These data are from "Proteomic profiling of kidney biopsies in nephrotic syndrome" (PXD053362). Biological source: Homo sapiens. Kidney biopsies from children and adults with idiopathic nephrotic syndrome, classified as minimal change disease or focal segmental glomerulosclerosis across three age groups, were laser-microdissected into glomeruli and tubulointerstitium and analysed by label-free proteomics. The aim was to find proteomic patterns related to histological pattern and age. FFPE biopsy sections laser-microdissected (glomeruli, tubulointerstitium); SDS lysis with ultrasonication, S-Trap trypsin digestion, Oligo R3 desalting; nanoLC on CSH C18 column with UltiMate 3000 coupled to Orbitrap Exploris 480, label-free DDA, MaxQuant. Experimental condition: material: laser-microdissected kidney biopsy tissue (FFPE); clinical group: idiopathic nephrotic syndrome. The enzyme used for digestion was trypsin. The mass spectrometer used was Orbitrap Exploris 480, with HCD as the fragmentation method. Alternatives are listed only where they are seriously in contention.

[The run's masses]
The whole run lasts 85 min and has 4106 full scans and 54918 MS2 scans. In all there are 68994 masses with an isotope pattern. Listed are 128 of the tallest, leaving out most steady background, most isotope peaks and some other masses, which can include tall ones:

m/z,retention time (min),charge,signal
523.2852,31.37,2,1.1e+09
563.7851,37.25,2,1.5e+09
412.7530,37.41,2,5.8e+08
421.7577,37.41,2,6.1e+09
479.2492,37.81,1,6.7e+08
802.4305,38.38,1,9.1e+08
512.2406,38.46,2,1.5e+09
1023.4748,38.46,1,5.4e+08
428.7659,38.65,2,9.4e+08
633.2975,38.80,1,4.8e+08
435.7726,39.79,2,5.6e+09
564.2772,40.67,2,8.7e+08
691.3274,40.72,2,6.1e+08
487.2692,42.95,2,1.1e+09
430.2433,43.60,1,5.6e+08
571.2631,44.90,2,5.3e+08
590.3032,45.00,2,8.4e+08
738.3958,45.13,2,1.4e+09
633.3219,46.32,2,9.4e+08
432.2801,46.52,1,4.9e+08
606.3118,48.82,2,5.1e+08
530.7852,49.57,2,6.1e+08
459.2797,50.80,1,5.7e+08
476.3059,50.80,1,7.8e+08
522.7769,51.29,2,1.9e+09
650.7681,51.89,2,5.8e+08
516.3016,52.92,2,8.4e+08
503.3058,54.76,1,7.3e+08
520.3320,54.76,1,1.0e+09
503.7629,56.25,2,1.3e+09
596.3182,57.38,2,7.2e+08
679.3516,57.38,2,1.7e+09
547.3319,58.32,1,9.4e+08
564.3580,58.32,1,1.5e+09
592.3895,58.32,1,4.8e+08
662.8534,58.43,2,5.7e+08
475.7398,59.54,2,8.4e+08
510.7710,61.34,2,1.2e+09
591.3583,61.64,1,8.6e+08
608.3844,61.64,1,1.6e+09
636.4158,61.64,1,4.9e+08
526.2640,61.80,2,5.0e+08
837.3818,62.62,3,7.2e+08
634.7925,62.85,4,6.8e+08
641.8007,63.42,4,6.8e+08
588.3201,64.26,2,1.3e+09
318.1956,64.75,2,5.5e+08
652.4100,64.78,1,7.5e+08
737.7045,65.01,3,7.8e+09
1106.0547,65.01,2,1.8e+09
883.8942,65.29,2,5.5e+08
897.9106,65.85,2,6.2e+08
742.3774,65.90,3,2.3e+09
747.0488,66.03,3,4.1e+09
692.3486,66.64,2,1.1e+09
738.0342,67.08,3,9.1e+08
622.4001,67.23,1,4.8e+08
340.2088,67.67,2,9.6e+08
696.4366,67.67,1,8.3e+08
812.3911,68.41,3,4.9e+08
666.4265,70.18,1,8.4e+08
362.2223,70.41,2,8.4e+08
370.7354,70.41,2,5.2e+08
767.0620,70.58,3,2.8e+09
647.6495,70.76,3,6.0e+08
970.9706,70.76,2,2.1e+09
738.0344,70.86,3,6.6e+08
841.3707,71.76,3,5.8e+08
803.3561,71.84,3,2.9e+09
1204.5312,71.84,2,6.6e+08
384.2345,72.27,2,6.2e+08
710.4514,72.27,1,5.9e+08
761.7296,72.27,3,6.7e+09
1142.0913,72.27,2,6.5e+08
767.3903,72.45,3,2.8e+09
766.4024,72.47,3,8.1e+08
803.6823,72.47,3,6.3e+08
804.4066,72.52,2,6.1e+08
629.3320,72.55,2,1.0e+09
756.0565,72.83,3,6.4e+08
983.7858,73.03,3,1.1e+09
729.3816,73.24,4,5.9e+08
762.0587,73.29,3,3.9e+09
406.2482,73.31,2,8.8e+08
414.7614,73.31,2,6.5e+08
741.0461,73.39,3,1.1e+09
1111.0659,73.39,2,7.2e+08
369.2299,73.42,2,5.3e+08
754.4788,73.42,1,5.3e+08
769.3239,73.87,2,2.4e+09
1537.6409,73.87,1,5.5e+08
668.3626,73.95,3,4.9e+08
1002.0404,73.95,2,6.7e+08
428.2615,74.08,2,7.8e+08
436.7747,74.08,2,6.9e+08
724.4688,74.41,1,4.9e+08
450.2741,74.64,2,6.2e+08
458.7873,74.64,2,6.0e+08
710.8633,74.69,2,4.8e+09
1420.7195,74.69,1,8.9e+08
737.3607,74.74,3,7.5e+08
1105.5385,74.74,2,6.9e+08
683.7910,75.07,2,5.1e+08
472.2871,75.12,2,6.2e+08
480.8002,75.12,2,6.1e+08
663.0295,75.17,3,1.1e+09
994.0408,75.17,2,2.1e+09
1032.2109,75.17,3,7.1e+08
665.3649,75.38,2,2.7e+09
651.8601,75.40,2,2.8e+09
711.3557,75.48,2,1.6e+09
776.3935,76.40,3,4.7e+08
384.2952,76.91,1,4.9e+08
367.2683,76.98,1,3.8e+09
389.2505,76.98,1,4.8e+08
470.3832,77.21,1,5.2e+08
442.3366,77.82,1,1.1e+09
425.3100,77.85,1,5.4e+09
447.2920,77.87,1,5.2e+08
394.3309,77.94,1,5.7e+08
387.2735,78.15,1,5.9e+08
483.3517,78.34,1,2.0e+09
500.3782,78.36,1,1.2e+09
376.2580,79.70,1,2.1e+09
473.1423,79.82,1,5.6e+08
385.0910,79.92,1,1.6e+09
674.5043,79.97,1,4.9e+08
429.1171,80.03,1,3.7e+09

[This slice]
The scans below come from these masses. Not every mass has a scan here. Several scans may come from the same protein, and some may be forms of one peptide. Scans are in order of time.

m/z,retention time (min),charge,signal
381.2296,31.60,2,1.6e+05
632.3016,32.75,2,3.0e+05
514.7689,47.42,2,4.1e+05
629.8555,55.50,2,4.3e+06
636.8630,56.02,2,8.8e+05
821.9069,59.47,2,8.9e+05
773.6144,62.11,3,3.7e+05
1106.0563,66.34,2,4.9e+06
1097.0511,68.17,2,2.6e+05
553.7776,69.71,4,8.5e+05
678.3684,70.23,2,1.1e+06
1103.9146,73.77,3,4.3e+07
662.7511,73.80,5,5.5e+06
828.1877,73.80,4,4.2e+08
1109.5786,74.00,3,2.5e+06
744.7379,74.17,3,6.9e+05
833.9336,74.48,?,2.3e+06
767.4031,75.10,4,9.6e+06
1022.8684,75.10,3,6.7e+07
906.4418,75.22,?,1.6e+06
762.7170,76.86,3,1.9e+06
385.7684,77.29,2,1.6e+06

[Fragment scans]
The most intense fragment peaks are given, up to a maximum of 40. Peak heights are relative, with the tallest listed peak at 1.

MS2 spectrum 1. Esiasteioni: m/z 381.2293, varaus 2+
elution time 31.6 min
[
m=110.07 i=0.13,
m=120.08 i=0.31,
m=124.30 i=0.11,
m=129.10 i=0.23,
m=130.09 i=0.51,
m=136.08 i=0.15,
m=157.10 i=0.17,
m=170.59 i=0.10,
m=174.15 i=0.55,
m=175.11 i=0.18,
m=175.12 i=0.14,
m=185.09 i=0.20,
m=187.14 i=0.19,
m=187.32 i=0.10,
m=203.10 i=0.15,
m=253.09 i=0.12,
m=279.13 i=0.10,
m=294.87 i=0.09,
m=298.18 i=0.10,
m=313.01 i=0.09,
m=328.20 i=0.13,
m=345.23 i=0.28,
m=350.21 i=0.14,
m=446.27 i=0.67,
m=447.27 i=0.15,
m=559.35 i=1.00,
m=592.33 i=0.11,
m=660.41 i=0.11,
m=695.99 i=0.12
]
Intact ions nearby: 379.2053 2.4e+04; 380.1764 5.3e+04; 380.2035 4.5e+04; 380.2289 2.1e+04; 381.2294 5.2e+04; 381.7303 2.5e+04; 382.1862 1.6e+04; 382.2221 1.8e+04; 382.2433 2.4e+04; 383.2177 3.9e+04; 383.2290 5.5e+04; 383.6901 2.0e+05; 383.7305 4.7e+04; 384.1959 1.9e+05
Candidates:
  TTLTGLR 99%
Protein: Tenascin (TNC, P24821)
Fragment annotation:
* 175.11 = a2
* 175.12 = y1
* 185.09 = b2-H2O
* 203.10 = b2
* 298.18 = b3-H2O
* 328.20 = y3-NH3
* 345.23 = y3
* 446.27 = y4
* 559.35 = y5
* 660.41 = y6

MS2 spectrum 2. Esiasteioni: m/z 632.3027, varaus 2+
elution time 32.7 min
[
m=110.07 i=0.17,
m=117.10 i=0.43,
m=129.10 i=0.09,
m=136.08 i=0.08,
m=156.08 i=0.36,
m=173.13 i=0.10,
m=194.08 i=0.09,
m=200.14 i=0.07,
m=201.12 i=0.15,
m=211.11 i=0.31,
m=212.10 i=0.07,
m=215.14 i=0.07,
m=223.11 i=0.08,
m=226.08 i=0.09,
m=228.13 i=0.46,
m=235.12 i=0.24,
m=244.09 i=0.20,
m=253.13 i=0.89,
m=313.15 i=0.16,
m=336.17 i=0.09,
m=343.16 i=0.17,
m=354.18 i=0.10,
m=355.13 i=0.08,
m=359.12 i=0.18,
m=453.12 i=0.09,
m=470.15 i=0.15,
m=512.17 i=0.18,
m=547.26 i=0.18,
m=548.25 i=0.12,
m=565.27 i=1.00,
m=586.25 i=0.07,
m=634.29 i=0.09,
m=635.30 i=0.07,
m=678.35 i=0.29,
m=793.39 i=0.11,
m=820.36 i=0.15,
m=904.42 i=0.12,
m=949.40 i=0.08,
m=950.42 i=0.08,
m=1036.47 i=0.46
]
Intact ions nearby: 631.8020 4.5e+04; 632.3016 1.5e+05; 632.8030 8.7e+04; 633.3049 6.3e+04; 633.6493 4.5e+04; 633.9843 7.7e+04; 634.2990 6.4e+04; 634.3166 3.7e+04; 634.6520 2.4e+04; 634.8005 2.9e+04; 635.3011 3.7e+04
Candidates:
  VQDQDLPNTPH 99%
Protein: Desmocollin-1 (DSC1, Q08554), a common contaminant
Fragment annotation:
* 110.07 = H immonium
* 156.08 = y1
* 200.14 = a2
* 211.11 = b2-NH3
* 212.10 = int PN
* 228.13 = b2
* 235.12 = y2-H2O
* 244.09 = int QD
* 253.13 = y2
* 313.15 = int PNT
* 336.17 = y3-H2O
* 343.16 = b3
* 354.18 = y3
* 359.12 = int DQD
* 547.26 = y5-H2O
* 548.25 = y5-NH3
* 565.27 = y5
* 586.25 = b5
* 678.35 = y6
* 793.39 = y7
* 904.42 = y8-NH3
* 1036.47 = y9

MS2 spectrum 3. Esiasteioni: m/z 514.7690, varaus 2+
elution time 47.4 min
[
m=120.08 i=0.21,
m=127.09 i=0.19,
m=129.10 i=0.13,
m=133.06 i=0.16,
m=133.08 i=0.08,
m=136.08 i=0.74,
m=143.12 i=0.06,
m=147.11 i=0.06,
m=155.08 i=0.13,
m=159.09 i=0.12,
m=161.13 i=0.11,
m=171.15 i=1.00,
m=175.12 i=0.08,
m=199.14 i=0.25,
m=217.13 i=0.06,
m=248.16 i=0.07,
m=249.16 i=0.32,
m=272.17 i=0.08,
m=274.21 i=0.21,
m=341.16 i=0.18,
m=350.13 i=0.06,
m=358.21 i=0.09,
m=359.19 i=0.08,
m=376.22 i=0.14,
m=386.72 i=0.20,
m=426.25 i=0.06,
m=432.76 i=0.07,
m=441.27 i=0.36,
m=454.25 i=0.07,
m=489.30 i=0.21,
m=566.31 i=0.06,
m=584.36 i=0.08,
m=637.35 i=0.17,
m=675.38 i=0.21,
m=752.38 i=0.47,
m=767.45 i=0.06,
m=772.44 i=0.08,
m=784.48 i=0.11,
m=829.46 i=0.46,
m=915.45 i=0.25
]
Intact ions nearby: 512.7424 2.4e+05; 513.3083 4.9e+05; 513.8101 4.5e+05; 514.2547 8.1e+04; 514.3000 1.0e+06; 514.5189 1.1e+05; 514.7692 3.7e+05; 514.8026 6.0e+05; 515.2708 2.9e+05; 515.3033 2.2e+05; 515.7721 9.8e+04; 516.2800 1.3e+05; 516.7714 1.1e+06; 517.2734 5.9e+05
Candidates:
  LYDAYELK(+14.02) 55%
  LYDAYE(+14.02)LK 15%
The fragments leave the site open.
Protein: Annexin A5 (ANXA5, P08758), if the peptide is right
Fragment annotation for the leading candidate:
* 136.08 = Y immonium
* 143.12 = y1-H2O
* 161.13 = y1
* 249.16 = a2
* 274.21 = y2
* 350.13 = int YDA
* 566.31 = y4
* 637.35 = y5
* 752.38 = y6
* 915.45 = y7

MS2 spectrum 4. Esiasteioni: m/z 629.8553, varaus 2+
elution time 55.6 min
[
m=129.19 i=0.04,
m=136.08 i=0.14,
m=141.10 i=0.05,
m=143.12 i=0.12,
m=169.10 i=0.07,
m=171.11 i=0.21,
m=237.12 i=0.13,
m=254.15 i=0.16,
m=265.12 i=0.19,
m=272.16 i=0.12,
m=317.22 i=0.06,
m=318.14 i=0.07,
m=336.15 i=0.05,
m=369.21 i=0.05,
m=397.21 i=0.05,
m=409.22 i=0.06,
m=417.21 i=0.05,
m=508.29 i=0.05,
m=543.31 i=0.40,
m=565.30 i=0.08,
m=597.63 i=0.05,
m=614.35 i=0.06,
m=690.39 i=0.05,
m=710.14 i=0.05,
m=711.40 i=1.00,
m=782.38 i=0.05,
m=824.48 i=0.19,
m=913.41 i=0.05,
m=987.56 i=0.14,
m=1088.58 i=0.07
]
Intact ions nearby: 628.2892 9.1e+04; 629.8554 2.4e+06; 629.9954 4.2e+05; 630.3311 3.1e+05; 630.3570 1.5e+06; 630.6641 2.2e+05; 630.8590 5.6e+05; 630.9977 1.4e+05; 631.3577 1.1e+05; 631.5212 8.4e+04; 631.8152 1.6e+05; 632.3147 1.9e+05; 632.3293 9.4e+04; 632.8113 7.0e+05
Candidates:
  VATYLPAPEGLK 99%
Protein: Tenascin (TNC, P24821)
Fragment annotation:
* 136.08 = Y immonium
* 141.10 = int PA-CO
* 143.12 = a2
* 169.10 = int PA
* 171.11 = b2
* 237.12 = int TY-CO
* 254.15 = b3-H2O
* 265.12 = int TY
* 272.16 = b3
* 317.22 = y3
* 318.14 = int ATY-H2O
* 336.15 = int ATY
* 417.21 = b4-H2O
* 543.31 = y5
* 565.30 = int PAPEGL
* 614.35 = y6
* 711.40 = y7
* 824.48 = y8
* 987.56 = y9

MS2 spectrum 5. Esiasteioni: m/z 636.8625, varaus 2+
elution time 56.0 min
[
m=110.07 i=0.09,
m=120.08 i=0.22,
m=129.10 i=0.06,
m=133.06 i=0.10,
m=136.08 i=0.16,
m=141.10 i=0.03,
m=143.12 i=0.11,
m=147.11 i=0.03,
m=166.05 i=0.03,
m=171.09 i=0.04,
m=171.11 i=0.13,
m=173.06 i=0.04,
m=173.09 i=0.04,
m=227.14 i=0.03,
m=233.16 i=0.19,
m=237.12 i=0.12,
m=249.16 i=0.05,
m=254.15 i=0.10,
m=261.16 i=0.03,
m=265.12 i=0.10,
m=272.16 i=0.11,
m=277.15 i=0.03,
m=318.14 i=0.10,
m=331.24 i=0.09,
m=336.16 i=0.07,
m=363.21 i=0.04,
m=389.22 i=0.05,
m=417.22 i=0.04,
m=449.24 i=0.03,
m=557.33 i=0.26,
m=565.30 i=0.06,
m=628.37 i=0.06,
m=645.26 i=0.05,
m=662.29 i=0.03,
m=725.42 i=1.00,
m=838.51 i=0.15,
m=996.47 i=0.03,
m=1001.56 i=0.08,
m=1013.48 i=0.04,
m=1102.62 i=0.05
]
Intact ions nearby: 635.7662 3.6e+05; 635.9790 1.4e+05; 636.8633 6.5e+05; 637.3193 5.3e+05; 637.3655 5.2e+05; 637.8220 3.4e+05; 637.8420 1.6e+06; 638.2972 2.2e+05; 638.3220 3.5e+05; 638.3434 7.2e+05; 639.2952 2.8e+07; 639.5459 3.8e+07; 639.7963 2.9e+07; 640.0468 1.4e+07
Candidates:
  VATYLPAPE(+14.02)GLK 35%
  VATYLPAPEGLK(+14.02) 10%
The fragments leave the site open.
Protein: Tenascin (TNC, P24821), if the peptide is right
Fragment annotation for the leading candidate:
* 129.10 = y1-H2O
* 136.08 = Y immonium
* 143.12 = a2
* 147.11 = y1
* 171.11 = b2
* 173.09 = int AT
* 237.12 = int TY-CO
* 249.16 = int YL-CO
* 254.15 = b3-H2O
* 265.12 = int TY
* 272.16 = b3
* 277.15 = int YL
* 363.21 = y7^2
* 417.22 = b4-H2O
* 449.24 = int ATYL
* 557.33 = y5
* 628.37 = y6
* 725.42 = y7
* 838.51 = y8
* 1001.56 = y9
* 1102.62 = y10

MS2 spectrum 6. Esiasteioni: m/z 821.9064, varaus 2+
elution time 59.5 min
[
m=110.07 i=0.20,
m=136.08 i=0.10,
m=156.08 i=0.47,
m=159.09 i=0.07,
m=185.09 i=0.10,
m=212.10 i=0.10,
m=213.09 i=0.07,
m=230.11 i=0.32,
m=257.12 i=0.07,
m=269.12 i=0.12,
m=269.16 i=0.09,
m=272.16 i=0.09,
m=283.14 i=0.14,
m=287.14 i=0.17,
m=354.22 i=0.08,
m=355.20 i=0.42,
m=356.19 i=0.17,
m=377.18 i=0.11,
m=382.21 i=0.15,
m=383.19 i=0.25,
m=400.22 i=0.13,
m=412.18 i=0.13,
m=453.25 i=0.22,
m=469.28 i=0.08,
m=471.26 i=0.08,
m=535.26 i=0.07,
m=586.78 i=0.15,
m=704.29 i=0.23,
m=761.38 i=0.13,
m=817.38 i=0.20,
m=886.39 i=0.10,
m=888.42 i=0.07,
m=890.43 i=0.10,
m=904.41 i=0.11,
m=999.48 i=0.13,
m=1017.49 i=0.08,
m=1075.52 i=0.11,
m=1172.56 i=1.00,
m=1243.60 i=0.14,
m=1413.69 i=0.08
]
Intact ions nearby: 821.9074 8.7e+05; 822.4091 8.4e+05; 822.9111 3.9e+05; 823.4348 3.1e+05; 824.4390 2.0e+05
Candidates:
  QTGLAPGQEYEISLH 99%
Protein: Tenascin (TNC, P24821)
Fragment annotation:
* 110.07 = H immonium
* 136.08 = Y immonium
* 156.08 = y1
* 212.10 = b2-H2O
* 213.09 = b2-NH3
* 230.11 = b2
* 269.12 = b3-H2O
* 269.16 = y2
* 272.16 = int TGL
* 283.14 = int PGQ
* 287.14 = b3
* 356.19 = y3
* 382.21 = b4-H2O
* 383.19 = b4-NH3
* 400.22 = b4
* 412.18 = int PGQE
* 453.25 = b5-H2O
* 469.28 = y4
* 471.26 = b5
* 586.78 = y10^2
* 704.29 = int PGQEYE
* 761.38 = y6
* 890.43 = y7
* 1075.52 = y9
* 1172.56 = y10
* 1243.60 = y11
* 1413.69 = y13

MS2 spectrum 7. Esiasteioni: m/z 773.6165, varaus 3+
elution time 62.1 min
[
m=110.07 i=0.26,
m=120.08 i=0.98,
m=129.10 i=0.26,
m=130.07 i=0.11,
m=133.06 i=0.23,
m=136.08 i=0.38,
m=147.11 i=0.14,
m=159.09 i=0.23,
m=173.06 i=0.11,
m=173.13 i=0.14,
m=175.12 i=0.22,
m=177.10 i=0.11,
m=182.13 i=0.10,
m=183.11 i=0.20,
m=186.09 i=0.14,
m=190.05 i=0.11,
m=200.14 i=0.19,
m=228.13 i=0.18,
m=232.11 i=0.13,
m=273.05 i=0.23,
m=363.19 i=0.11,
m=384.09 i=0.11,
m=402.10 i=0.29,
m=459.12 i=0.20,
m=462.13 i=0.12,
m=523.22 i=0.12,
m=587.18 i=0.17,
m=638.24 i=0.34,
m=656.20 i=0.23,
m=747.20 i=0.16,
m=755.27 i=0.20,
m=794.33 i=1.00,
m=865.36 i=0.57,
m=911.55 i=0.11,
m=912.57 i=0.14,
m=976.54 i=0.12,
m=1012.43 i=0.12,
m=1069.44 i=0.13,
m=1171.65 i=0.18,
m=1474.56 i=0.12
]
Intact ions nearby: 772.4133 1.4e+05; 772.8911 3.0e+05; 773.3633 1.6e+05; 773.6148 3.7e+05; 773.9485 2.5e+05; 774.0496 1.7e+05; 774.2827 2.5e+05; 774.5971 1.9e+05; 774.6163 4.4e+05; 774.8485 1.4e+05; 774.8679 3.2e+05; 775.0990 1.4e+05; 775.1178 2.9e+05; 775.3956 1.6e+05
Candidates:
  C(+39.99)EEGQC(+57.02)VC(+57.02)DEGFAGVDC(+57.02)SEK 75%
Protein: Tenascin (TNC, P24821), if the peptide is right
Fragment annotation:
* 120.08 = F immonium
* 129.10 = y1-H2O
* 130.07 = y2-NH3^2
* 147.11 = y1
* 228.13 = int AGV
* 273.05 = b2
* 363.19 = y3
* 384.09 = b3-H2O
* 402.10 = b3
* 459.12 = b4
* 462.13 = int C(+57.02)DEG
* 523.22 = y4
* 587.18 = b5
* 638.24 = y5
* 747.20 = b6
* 794.33 = y7
* 865.36 = y8
* 1012.43 = y9
* 1069.44 = y10

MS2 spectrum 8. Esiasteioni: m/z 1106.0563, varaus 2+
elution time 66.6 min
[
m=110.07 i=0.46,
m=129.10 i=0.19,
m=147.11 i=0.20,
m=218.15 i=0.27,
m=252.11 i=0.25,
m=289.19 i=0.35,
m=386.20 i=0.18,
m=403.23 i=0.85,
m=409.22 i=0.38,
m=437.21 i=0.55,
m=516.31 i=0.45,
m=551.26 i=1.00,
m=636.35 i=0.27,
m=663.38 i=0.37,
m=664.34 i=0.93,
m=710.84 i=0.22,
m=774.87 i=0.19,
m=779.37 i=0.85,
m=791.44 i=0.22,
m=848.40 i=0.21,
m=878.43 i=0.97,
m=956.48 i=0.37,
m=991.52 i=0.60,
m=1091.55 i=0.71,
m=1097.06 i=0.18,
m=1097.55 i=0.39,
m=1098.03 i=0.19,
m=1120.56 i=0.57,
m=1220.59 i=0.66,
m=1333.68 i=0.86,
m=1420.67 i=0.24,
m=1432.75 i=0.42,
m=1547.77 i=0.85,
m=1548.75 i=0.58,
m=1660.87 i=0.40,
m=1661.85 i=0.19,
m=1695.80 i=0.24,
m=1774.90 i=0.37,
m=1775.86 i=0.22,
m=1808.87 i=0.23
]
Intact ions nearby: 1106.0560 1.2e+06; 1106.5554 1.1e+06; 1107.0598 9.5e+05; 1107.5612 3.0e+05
Candidates:
  LGEHNIDVLEGNEQFINAAK 99%
Protein: Trypsin (P00761, Sus scrofa), a common contaminant
Fragment annotation:
* 110.07 = H immonium
* 129.10 = y1-H2O
* 147.11 = y1
* 218.15 = y2
* 252.11 = int HN
* 289.19 = y3
* 386.20 = y4-NH3
* 403.23 = y4
* 409.22 = a4
* 437.21 = b4
* 516.31 = y5
* 551.26 = b5
* 636.35 = a6
* 663.38 = y6
* 664.34 = b6
* 710.84 = b13^2
* 774.87 = b14^2
* 779.37 = b7
* 791.44 = y7
* 848.40 = b15^2
* 878.43 = b8
* 956.48 = y17^2
* 991.52 = b9
* 1091.55 = y10
* 1097.06 = parent-H2O^2
* 1097.55 = parent-NH3^2
* 1120.56 = b10
* 1220.59 = y11
* 1333.68 = y12
* 1420.67 = b13
* 1432.75 = y13
* 1547.77 = y14
* 1660.87 = y15
* 1695.80 = b15
* 1774.90 = y16
* 1808.87 = b16

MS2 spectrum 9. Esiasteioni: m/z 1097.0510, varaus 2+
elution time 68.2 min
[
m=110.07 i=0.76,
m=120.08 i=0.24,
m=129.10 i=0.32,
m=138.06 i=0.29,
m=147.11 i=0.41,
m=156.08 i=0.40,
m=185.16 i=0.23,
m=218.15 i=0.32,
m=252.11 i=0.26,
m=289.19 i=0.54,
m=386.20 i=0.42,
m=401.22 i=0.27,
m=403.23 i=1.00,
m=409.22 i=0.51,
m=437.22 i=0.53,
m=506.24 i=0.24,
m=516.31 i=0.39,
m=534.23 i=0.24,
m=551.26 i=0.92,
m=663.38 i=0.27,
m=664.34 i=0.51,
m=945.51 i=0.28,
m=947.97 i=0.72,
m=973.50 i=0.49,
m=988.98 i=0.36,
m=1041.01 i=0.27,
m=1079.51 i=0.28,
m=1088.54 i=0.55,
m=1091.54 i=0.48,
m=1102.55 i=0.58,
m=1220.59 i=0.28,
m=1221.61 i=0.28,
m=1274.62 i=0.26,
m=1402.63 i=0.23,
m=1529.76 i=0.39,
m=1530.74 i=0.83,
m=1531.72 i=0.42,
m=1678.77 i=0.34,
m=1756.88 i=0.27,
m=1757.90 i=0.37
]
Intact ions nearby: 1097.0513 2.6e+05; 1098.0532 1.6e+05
Against scan 8, this peptide measures about 18.01 Da lighter. The peaks in common include scan 8's y1, y2, y3, y4, y5, y6, y10 and y11. Moved by the same mass: scan 8's b9 to 973.50, b10 to 1102.55, y14 to 1529.76, y16 to 1756.88.
Candidates:
  LGEHNID(-18.01)VLEGNEQFINAAK 85%
Protein: Trypsin (P00761, Sus scrofa), a common contaminant
Fragment annotation:
* 110.07 = H immonium
* 120.08 = F immonium
* 129.10 = y1-H2O
* 147.11 = y1
* 218.15 = y2
* 252.11 = int HN
* 289.19 = y3
* 386.20 = y4-NH3
* 403.23 = y4
* 409.22 = a4
* 437.22 = b4
* 516.31 = y5
* 534.23 = b5-NH3
* 551.26 = b5
* 663.38 = y6
* 664.34 = b6
* 945.51 = a9
* 973.50 = b9
* 1088.54 = parent-NH3^2
* 1091.54 = y10
* 1102.55 = b10
* 1220.59 = y11
* 1529.76 = y14
* 1530.74 = b14
* 1756.88 = y16

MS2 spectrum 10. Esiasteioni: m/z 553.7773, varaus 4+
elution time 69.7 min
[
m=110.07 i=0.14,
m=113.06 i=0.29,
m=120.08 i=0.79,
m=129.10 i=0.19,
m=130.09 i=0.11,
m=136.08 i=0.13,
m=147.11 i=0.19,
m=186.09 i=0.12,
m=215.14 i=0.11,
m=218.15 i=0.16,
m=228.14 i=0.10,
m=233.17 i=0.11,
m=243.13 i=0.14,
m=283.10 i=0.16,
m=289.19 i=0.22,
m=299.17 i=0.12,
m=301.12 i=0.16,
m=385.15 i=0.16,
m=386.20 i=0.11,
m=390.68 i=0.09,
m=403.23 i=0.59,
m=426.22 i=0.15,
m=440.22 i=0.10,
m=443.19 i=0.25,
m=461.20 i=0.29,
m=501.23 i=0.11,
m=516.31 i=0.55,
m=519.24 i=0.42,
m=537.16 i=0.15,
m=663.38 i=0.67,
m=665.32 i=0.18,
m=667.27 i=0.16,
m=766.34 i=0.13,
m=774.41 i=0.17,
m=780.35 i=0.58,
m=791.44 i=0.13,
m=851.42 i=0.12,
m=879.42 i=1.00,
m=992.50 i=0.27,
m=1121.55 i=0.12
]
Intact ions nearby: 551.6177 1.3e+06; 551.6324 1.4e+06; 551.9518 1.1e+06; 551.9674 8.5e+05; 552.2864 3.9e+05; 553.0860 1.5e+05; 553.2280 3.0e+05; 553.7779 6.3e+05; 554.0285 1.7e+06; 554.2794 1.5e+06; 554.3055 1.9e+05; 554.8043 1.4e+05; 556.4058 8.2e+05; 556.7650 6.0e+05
Compared with scan 8, this peptide measures about 0.98 Da heavier. Shared peaks include that scan's y1, y2, y3, y4, y5, y6 and y7. Moved by the same mass: scan 8's b6 to 665.32, b7 to 780.35, b8 to 879.42, b9 to 992.50, b10 to 1121.55.
Candidates:
  LGEHN(+0.98)IDVLEGNEQFINAAK 90%
Protein: Trypsin (P00761, Sus scrofa), a common contaminant
Fragment annotation:
* 110.07 = H immonium
* 120.08 = F immonium
* 129.10 = y1-H2O
* 130.09 = y1-NH3
* 147.11 = y1
* 186.09 = int NA
* 215.14 = int LE-CO
* 218.15 = y2
* 228.14 = int IN
* 243.13 = int LE
* 283.10 = int EGN-H2O
* 289.19 = y3
* 299.17 = int INA
* 301.12 = int EGN
* 386.20 = y4-NH3
* 390.68 = b7^2
* 403.23 = y4
* 440.22 = b8^2
* 516.31 = y5
* 663.38 = y6
* 665.32 = b6
* 774.41 = y7-NH3
* 780.35 = b7
* 791.44 = y7
* 851.42 = a8
* 879.42 = b8
* 992.50 = b9
* 1121.55 = b10

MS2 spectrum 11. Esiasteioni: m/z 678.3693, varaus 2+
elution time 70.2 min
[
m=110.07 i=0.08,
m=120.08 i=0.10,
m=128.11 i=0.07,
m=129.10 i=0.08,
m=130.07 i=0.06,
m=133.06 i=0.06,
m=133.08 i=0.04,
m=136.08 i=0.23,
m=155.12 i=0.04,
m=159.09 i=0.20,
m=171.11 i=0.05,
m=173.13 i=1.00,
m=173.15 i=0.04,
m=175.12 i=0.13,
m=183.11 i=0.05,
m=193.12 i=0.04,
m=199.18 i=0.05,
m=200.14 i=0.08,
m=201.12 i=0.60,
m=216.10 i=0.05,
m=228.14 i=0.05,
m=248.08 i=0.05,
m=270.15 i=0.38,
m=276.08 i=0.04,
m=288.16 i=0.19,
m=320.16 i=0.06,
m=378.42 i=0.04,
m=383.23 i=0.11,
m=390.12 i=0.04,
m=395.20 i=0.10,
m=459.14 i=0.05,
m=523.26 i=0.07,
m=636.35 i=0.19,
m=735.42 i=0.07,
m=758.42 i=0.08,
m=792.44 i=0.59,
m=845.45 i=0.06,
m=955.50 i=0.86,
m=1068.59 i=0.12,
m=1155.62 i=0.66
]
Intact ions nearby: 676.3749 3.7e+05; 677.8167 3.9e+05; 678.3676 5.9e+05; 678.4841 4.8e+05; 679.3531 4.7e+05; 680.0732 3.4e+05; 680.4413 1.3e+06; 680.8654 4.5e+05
Candidates:
  TVSIYGVIQGYR 99%
Protein: Tenascin (TNC, P24821)
Fragment annotation:
* 136.08 = Y immonium
* 173.13 = a2
* 175.12 = y1
* 183.11 = b2-H2O
* 201.12 = b2
* 270.15 = b3-H2O
* 288.16 = b3
* 383.23 = b4-H2O
* 395.20 = y3
* 523.26 = y4
* 636.35 = y5
* 735.42 = y6
* 792.44 = y7
* 955.50 = y8
* 1068.59 = y9
* 1155.62 = y10

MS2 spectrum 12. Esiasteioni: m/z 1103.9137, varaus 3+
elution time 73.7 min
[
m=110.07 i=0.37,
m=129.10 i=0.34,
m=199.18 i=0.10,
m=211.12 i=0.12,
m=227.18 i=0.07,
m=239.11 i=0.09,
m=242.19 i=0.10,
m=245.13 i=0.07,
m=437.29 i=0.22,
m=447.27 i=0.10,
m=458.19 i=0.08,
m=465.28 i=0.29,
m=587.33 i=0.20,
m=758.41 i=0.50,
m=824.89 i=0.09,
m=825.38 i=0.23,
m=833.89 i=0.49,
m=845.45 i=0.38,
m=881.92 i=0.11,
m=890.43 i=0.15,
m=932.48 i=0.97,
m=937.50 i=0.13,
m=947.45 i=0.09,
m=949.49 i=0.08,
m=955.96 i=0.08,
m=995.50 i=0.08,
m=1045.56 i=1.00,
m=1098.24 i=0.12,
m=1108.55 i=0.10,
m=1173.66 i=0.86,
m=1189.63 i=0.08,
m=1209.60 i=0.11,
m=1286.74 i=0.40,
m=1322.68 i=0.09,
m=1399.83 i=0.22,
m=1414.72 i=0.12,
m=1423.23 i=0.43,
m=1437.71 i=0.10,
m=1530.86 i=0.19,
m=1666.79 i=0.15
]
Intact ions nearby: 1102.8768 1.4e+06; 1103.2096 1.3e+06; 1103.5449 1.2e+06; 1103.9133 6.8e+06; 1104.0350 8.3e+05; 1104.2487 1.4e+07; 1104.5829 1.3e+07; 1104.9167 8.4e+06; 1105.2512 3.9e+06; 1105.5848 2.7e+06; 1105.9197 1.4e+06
Candidates:
  IITHPNFNGNTLDNDIMLIKLSSPATLNSR 99%
Protein: Trypsin (P00761, Sus scrofa), a common contaminant
Fragment annotation:
* 110.07 = H immonium
* 199.18 = a2
* 211.12 = int TH-CO
* 227.18 = b2
* 239.11 = int TH
* 242.19 = int IK
* 245.13 = int IM
* 437.29 = a4
* 447.27 = b4-H2O
* 458.19 = int LDND
* 465.28 = b4
* 587.33 = y11^2
* 758.41 = y7
* 824.89 = b15-H2O^2
* 825.38 = b15-NH3^2
* 833.89 = b15^2
* 845.45 = y8
* 881.92 = b16-NH3^2
* 890.43 = b16^2
* 932.48 = y9
* 937.50 = b8
* 947.45 = b17-NH3^2
* 955.96 = b17^2
* 1045.56 = y10
* 1098.24 = parent-NH3^3
* 1108.55 = b10
* 1173.66 = y11
* 1189.63 = b21^2
* 1209.60 = b11
* 1286.74 = y12
* 1322.68 = b12
* 1399.83 = y13
* 1414.72 = y26-NH3^2
* 1423.23 = y26^2
* 1437.71 = b13
* 1530.86 = y14
* 1666.79 = b15

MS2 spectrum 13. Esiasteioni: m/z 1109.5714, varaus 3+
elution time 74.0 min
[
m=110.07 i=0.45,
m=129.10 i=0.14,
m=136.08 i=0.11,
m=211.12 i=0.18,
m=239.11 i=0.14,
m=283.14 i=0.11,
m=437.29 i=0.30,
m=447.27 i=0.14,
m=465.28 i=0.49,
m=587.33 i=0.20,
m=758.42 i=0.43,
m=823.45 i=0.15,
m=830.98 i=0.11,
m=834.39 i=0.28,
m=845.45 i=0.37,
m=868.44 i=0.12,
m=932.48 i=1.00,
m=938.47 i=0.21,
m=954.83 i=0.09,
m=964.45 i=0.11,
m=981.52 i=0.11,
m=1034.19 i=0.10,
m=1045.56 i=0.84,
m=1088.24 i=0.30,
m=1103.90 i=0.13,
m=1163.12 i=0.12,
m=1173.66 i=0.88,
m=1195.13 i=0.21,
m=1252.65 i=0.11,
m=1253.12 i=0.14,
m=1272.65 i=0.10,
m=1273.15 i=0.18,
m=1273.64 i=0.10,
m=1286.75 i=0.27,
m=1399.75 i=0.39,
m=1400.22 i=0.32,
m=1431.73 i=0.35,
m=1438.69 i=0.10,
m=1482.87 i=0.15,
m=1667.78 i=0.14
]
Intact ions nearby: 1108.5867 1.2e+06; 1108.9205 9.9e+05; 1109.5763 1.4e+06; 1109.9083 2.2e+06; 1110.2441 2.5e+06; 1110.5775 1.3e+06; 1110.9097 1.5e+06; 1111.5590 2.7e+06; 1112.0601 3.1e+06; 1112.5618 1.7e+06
Against scan 12, this peptide measures about 16.97 Da heavier. Shared peaks include scan 12's b4, y7, y8, y9, y10, y11, y11^2 and y12. Shifted by that mass, divided by the ion's charge: that scan's b17^2 to 964.45, y26^2 to 1431.73.
Candidates:
  IITHPNFN(+0.98)GNTLDNDIM(+15.99)LIKLSSPATLNSR 90%
Protein: Trypsin (P00761, Sus scrofa), a common contaminant
Fragment annotation:
* 110.07 = H immonium
* 211.12 = int TH-CO
* 239.11 = int TH
* 437.29 = a4
* 447.27 = b4-H2O
* 465.28 = b4
* 587.33 = y11^2
* 758.42 = y7
* 823.45 = b7
* 834.39 = b15^2
* 845.45 = y8
* 932.48 = y9
* 938.47 = b8
* 964.45 = b17^2
* 1034.19 = y28^3
* 1045.56 = y10
* 1088.24 = parent-CH4SO^3
* 1103.90 = parent-NH3^3
* 1163.12 = y22-CH4SO^2
* 1173.66 = y11
* 1195.13 = y22^2
* 1252.65 = y23^2
* 1286.75 = y12
* 1431.73 = y26^2
* 1438.69 = b13
* 1482.87 = y14-CH4SO
* 1667.78 = b15

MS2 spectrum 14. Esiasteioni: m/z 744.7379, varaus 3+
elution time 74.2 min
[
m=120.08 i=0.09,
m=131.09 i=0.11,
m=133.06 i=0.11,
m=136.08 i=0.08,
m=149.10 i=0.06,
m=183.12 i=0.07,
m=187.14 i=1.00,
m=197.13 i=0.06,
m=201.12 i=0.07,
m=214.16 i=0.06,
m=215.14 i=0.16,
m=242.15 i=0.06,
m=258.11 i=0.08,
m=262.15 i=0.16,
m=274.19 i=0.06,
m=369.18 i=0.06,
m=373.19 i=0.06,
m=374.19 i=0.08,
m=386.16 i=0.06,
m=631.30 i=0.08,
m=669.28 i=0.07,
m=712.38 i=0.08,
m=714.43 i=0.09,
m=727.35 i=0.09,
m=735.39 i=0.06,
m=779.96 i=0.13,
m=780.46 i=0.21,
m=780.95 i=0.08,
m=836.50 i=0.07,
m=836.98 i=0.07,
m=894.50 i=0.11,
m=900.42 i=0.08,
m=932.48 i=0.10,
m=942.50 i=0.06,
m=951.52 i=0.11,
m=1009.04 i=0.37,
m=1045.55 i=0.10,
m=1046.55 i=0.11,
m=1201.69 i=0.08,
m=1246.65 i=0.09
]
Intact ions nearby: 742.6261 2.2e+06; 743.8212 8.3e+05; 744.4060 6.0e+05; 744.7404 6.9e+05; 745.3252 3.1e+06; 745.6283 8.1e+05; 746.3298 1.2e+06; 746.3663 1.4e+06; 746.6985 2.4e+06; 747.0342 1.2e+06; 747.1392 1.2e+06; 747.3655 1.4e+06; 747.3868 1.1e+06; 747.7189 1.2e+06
Candidates: no confident match

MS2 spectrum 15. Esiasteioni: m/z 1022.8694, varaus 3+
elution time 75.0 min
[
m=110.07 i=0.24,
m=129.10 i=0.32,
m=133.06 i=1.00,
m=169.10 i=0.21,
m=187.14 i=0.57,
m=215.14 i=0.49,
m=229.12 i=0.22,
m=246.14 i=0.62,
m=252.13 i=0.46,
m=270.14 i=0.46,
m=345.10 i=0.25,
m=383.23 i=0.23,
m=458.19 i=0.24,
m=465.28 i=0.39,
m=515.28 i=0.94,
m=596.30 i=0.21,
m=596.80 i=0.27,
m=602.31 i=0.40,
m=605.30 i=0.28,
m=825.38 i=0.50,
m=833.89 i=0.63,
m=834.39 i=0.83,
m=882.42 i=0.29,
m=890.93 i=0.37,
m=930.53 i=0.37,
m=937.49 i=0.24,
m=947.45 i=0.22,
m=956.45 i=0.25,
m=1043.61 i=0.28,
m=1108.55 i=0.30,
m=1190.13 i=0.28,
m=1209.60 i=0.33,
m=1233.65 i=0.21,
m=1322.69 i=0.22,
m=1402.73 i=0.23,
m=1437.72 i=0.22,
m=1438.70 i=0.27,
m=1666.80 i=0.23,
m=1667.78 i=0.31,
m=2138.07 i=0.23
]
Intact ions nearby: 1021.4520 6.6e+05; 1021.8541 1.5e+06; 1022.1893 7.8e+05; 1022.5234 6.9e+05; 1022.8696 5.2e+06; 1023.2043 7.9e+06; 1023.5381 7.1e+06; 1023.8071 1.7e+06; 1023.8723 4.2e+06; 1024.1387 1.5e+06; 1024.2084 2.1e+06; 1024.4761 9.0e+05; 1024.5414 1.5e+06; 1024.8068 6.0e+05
Compared with scan 12, the neutral mass is about 243.13 Da lighter. Shared peaks include that scan's b4, b8, b10, b11, b12, b13 and b15^2. Moved by the same mass: scan 12's y7 to 515.28 (y5 here), y8 to 602.31 (y6 here), y11 to 930.53 (y9 here), y12 to 1043.61 (y10 here).
Candidates:
  IITHPNFNGNTLDNDIMLIKLSSPATLN 90%
Protein: Trypsin (P00761, Sus scrofa), a common contaminant
Fragment annotation:
* 110.07 = H immonium
* 133.06 = y1
* 169.10 = int PA
* 187.14 = int IT-CO
* 215.14 = int IT
* 229.12 = y2-NH3
* 246.14 = y2
* 252.13 = int PAT-H2O
* 270.14 = int PAT
* 345.10 = int DND
* 383.23 = int PATL
* 458.19 = int LDND
* 465.28 = b4
* 515.28 = y5
* 596.30 = b11-H2O^2
* 596.80 = b11-H2O^2 isotope
* 602.31 = y6
* 605.30 = b11^2
* 825.38 = b15-NH3^2
* 833.89 = b15^2
* 834.39 = b15^2 isotope
* 930.53 = y9
* 937.49 = b8
* 947.45 = b17-NH3^2
* 1043.61 = y10
* 1108.55 = b10
* 1209.60 = b11
* 1322.69 = b12
* 1402.73 = b26-NH3^2
* 1437.72 = b13

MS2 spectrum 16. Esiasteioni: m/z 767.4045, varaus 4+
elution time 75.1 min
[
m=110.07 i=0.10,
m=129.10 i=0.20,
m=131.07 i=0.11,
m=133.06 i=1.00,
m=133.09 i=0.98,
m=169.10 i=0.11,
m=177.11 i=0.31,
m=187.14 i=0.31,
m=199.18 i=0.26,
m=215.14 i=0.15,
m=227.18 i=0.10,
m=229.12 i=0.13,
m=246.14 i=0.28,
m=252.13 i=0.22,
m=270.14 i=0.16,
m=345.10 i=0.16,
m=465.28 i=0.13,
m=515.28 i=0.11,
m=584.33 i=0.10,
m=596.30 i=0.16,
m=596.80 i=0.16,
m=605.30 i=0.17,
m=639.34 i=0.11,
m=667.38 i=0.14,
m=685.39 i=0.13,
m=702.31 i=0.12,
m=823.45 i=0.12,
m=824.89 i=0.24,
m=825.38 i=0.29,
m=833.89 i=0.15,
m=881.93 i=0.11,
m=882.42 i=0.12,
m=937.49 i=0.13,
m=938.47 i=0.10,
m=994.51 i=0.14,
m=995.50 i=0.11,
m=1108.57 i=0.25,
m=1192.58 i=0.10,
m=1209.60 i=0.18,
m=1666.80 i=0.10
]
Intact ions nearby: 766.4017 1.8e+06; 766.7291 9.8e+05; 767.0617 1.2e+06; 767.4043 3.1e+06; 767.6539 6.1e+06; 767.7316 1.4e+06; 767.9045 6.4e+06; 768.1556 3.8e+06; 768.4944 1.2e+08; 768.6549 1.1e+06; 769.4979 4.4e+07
The same neutral mass as scan 15, at another charge and at about the same time. The peaks in common include scan 15's b4, b8, b11, b11^2, b15^2, y1, y2 and y5.
Candidates:
  IITHPNFNGNTLDNDIMLIKLSSPATLN 90%
Protein: Trypsin (P00761, Sus scrofa), a common contaminant
Fragment annotation:
* 110.07 = H immonium
* 133.06 = y1
* 169.10 = int PA
* 187.14 = int IT-CO
* 199.18 = a2
* 215.14 = int IT
* 227.18 = b2
* 229.12 = y2-NH3
* 246.14 = y2
* 252.13 = int PAT-H2O
* 270.14 = int PAT
* 345.10 = int DND
* 465.28 = b4
* 515.28 = y5
* 596.30 = b11-H2O^2
* 596.80 = b11-NH3^2
* 605.30 = b11^2
* 823.45 = b7
* 824.89 = b15-H2O^2
* 825.38 = b15-NH3^2
* 833.89 = b15^2
* 937.49 = b8
* 994.51 = b9
* 1192.58 = b11-NH3
* 1209.60 = b11

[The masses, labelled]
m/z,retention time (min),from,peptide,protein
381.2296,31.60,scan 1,TTLTGLR,TNC
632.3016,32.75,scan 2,VQDQDLPNTPH,"DSC1, a contaminant"
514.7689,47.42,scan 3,LYDAYELK(+14.02) (uncertain),"ANXA5, if the peptide is right"
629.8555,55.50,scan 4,VATYLPAPEGLK,TNC
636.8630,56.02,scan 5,VATYLPAPE(+14.02)GLK (only a guess),"TNC, if the peptide is right"
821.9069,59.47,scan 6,QTGLAPGQEYEISLH,TNC
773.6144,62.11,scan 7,C(+39.99)EEGQC(+57.02)VC(+57.02)DEGFAGVDC(+57.02)SEK (uncertain),"TNC, if the peptide is right"
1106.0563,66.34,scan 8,LGEHNIDVLEGNEQFINAAK,"Trypsin (P00761) of Sus scrofa, a contaminant"
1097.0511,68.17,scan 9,LGEHNID(-18.01)VLEGNEQFINAAK,"Trypsin (P00761) of Sus scrofa, a contaminant"
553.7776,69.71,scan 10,LGEHN(+0.98)IDVLEGNEQFINAAK,"Trypsin (P00761) of Sus scrofa, a contaminant"
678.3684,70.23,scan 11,TVSIYGVIQGYR,TNC
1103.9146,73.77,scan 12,IITHPNFNGNTLDNDIMLIKLSSPATLNSR,"Trypsin (P00761) of Sus scrofa, a contaminant"
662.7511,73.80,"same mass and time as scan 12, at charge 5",IITHPNFNGNTLDNDIMLIKLSSPATLNSR,"Trypsin (P00761) of Sus scrofa, a contaminant"
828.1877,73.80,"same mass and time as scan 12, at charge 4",IITHPNFNGNTLDNDIMLIKLSSPATLNSR,"Trypsin (P00761) of Sus scrofa, a contaminant"
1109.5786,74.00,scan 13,IITHPNFN(+0.98)GNTLDNDIM(+15.99)LIKLSSPATLNSR,"Trypsin (P00761) of Sus scrofa, a contaminant"
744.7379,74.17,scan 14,unknown,-
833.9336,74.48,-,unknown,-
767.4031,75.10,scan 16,IITHPNFNGNTLDNDIMLIKLSSPATLN,"Trypsin (P00761) of Sus scrofa, a contaminant"
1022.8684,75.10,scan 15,IITHPNFNGNTLDNDIMLIKLSSPATLN,"Trypsin (P00761) of Sus scrofa, a contaminant"
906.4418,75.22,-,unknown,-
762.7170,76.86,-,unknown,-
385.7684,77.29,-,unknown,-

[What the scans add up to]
- Scans 1, 4, 6 and 11: 4 peptides of Tenascin (TNC, P24821). These scans cover residues 708-719, 770-784, 950-956 and 1141-1152 of its 2201 residues. Scans 5 and 7 may belong here too.
- Scans 8, 9, 10, 12, 13, 15 and 16: 3 peptides of Trypsin (P00761, Sus scrofa), a common contaminant. These scans cover residues 58-107 of its 231 residues.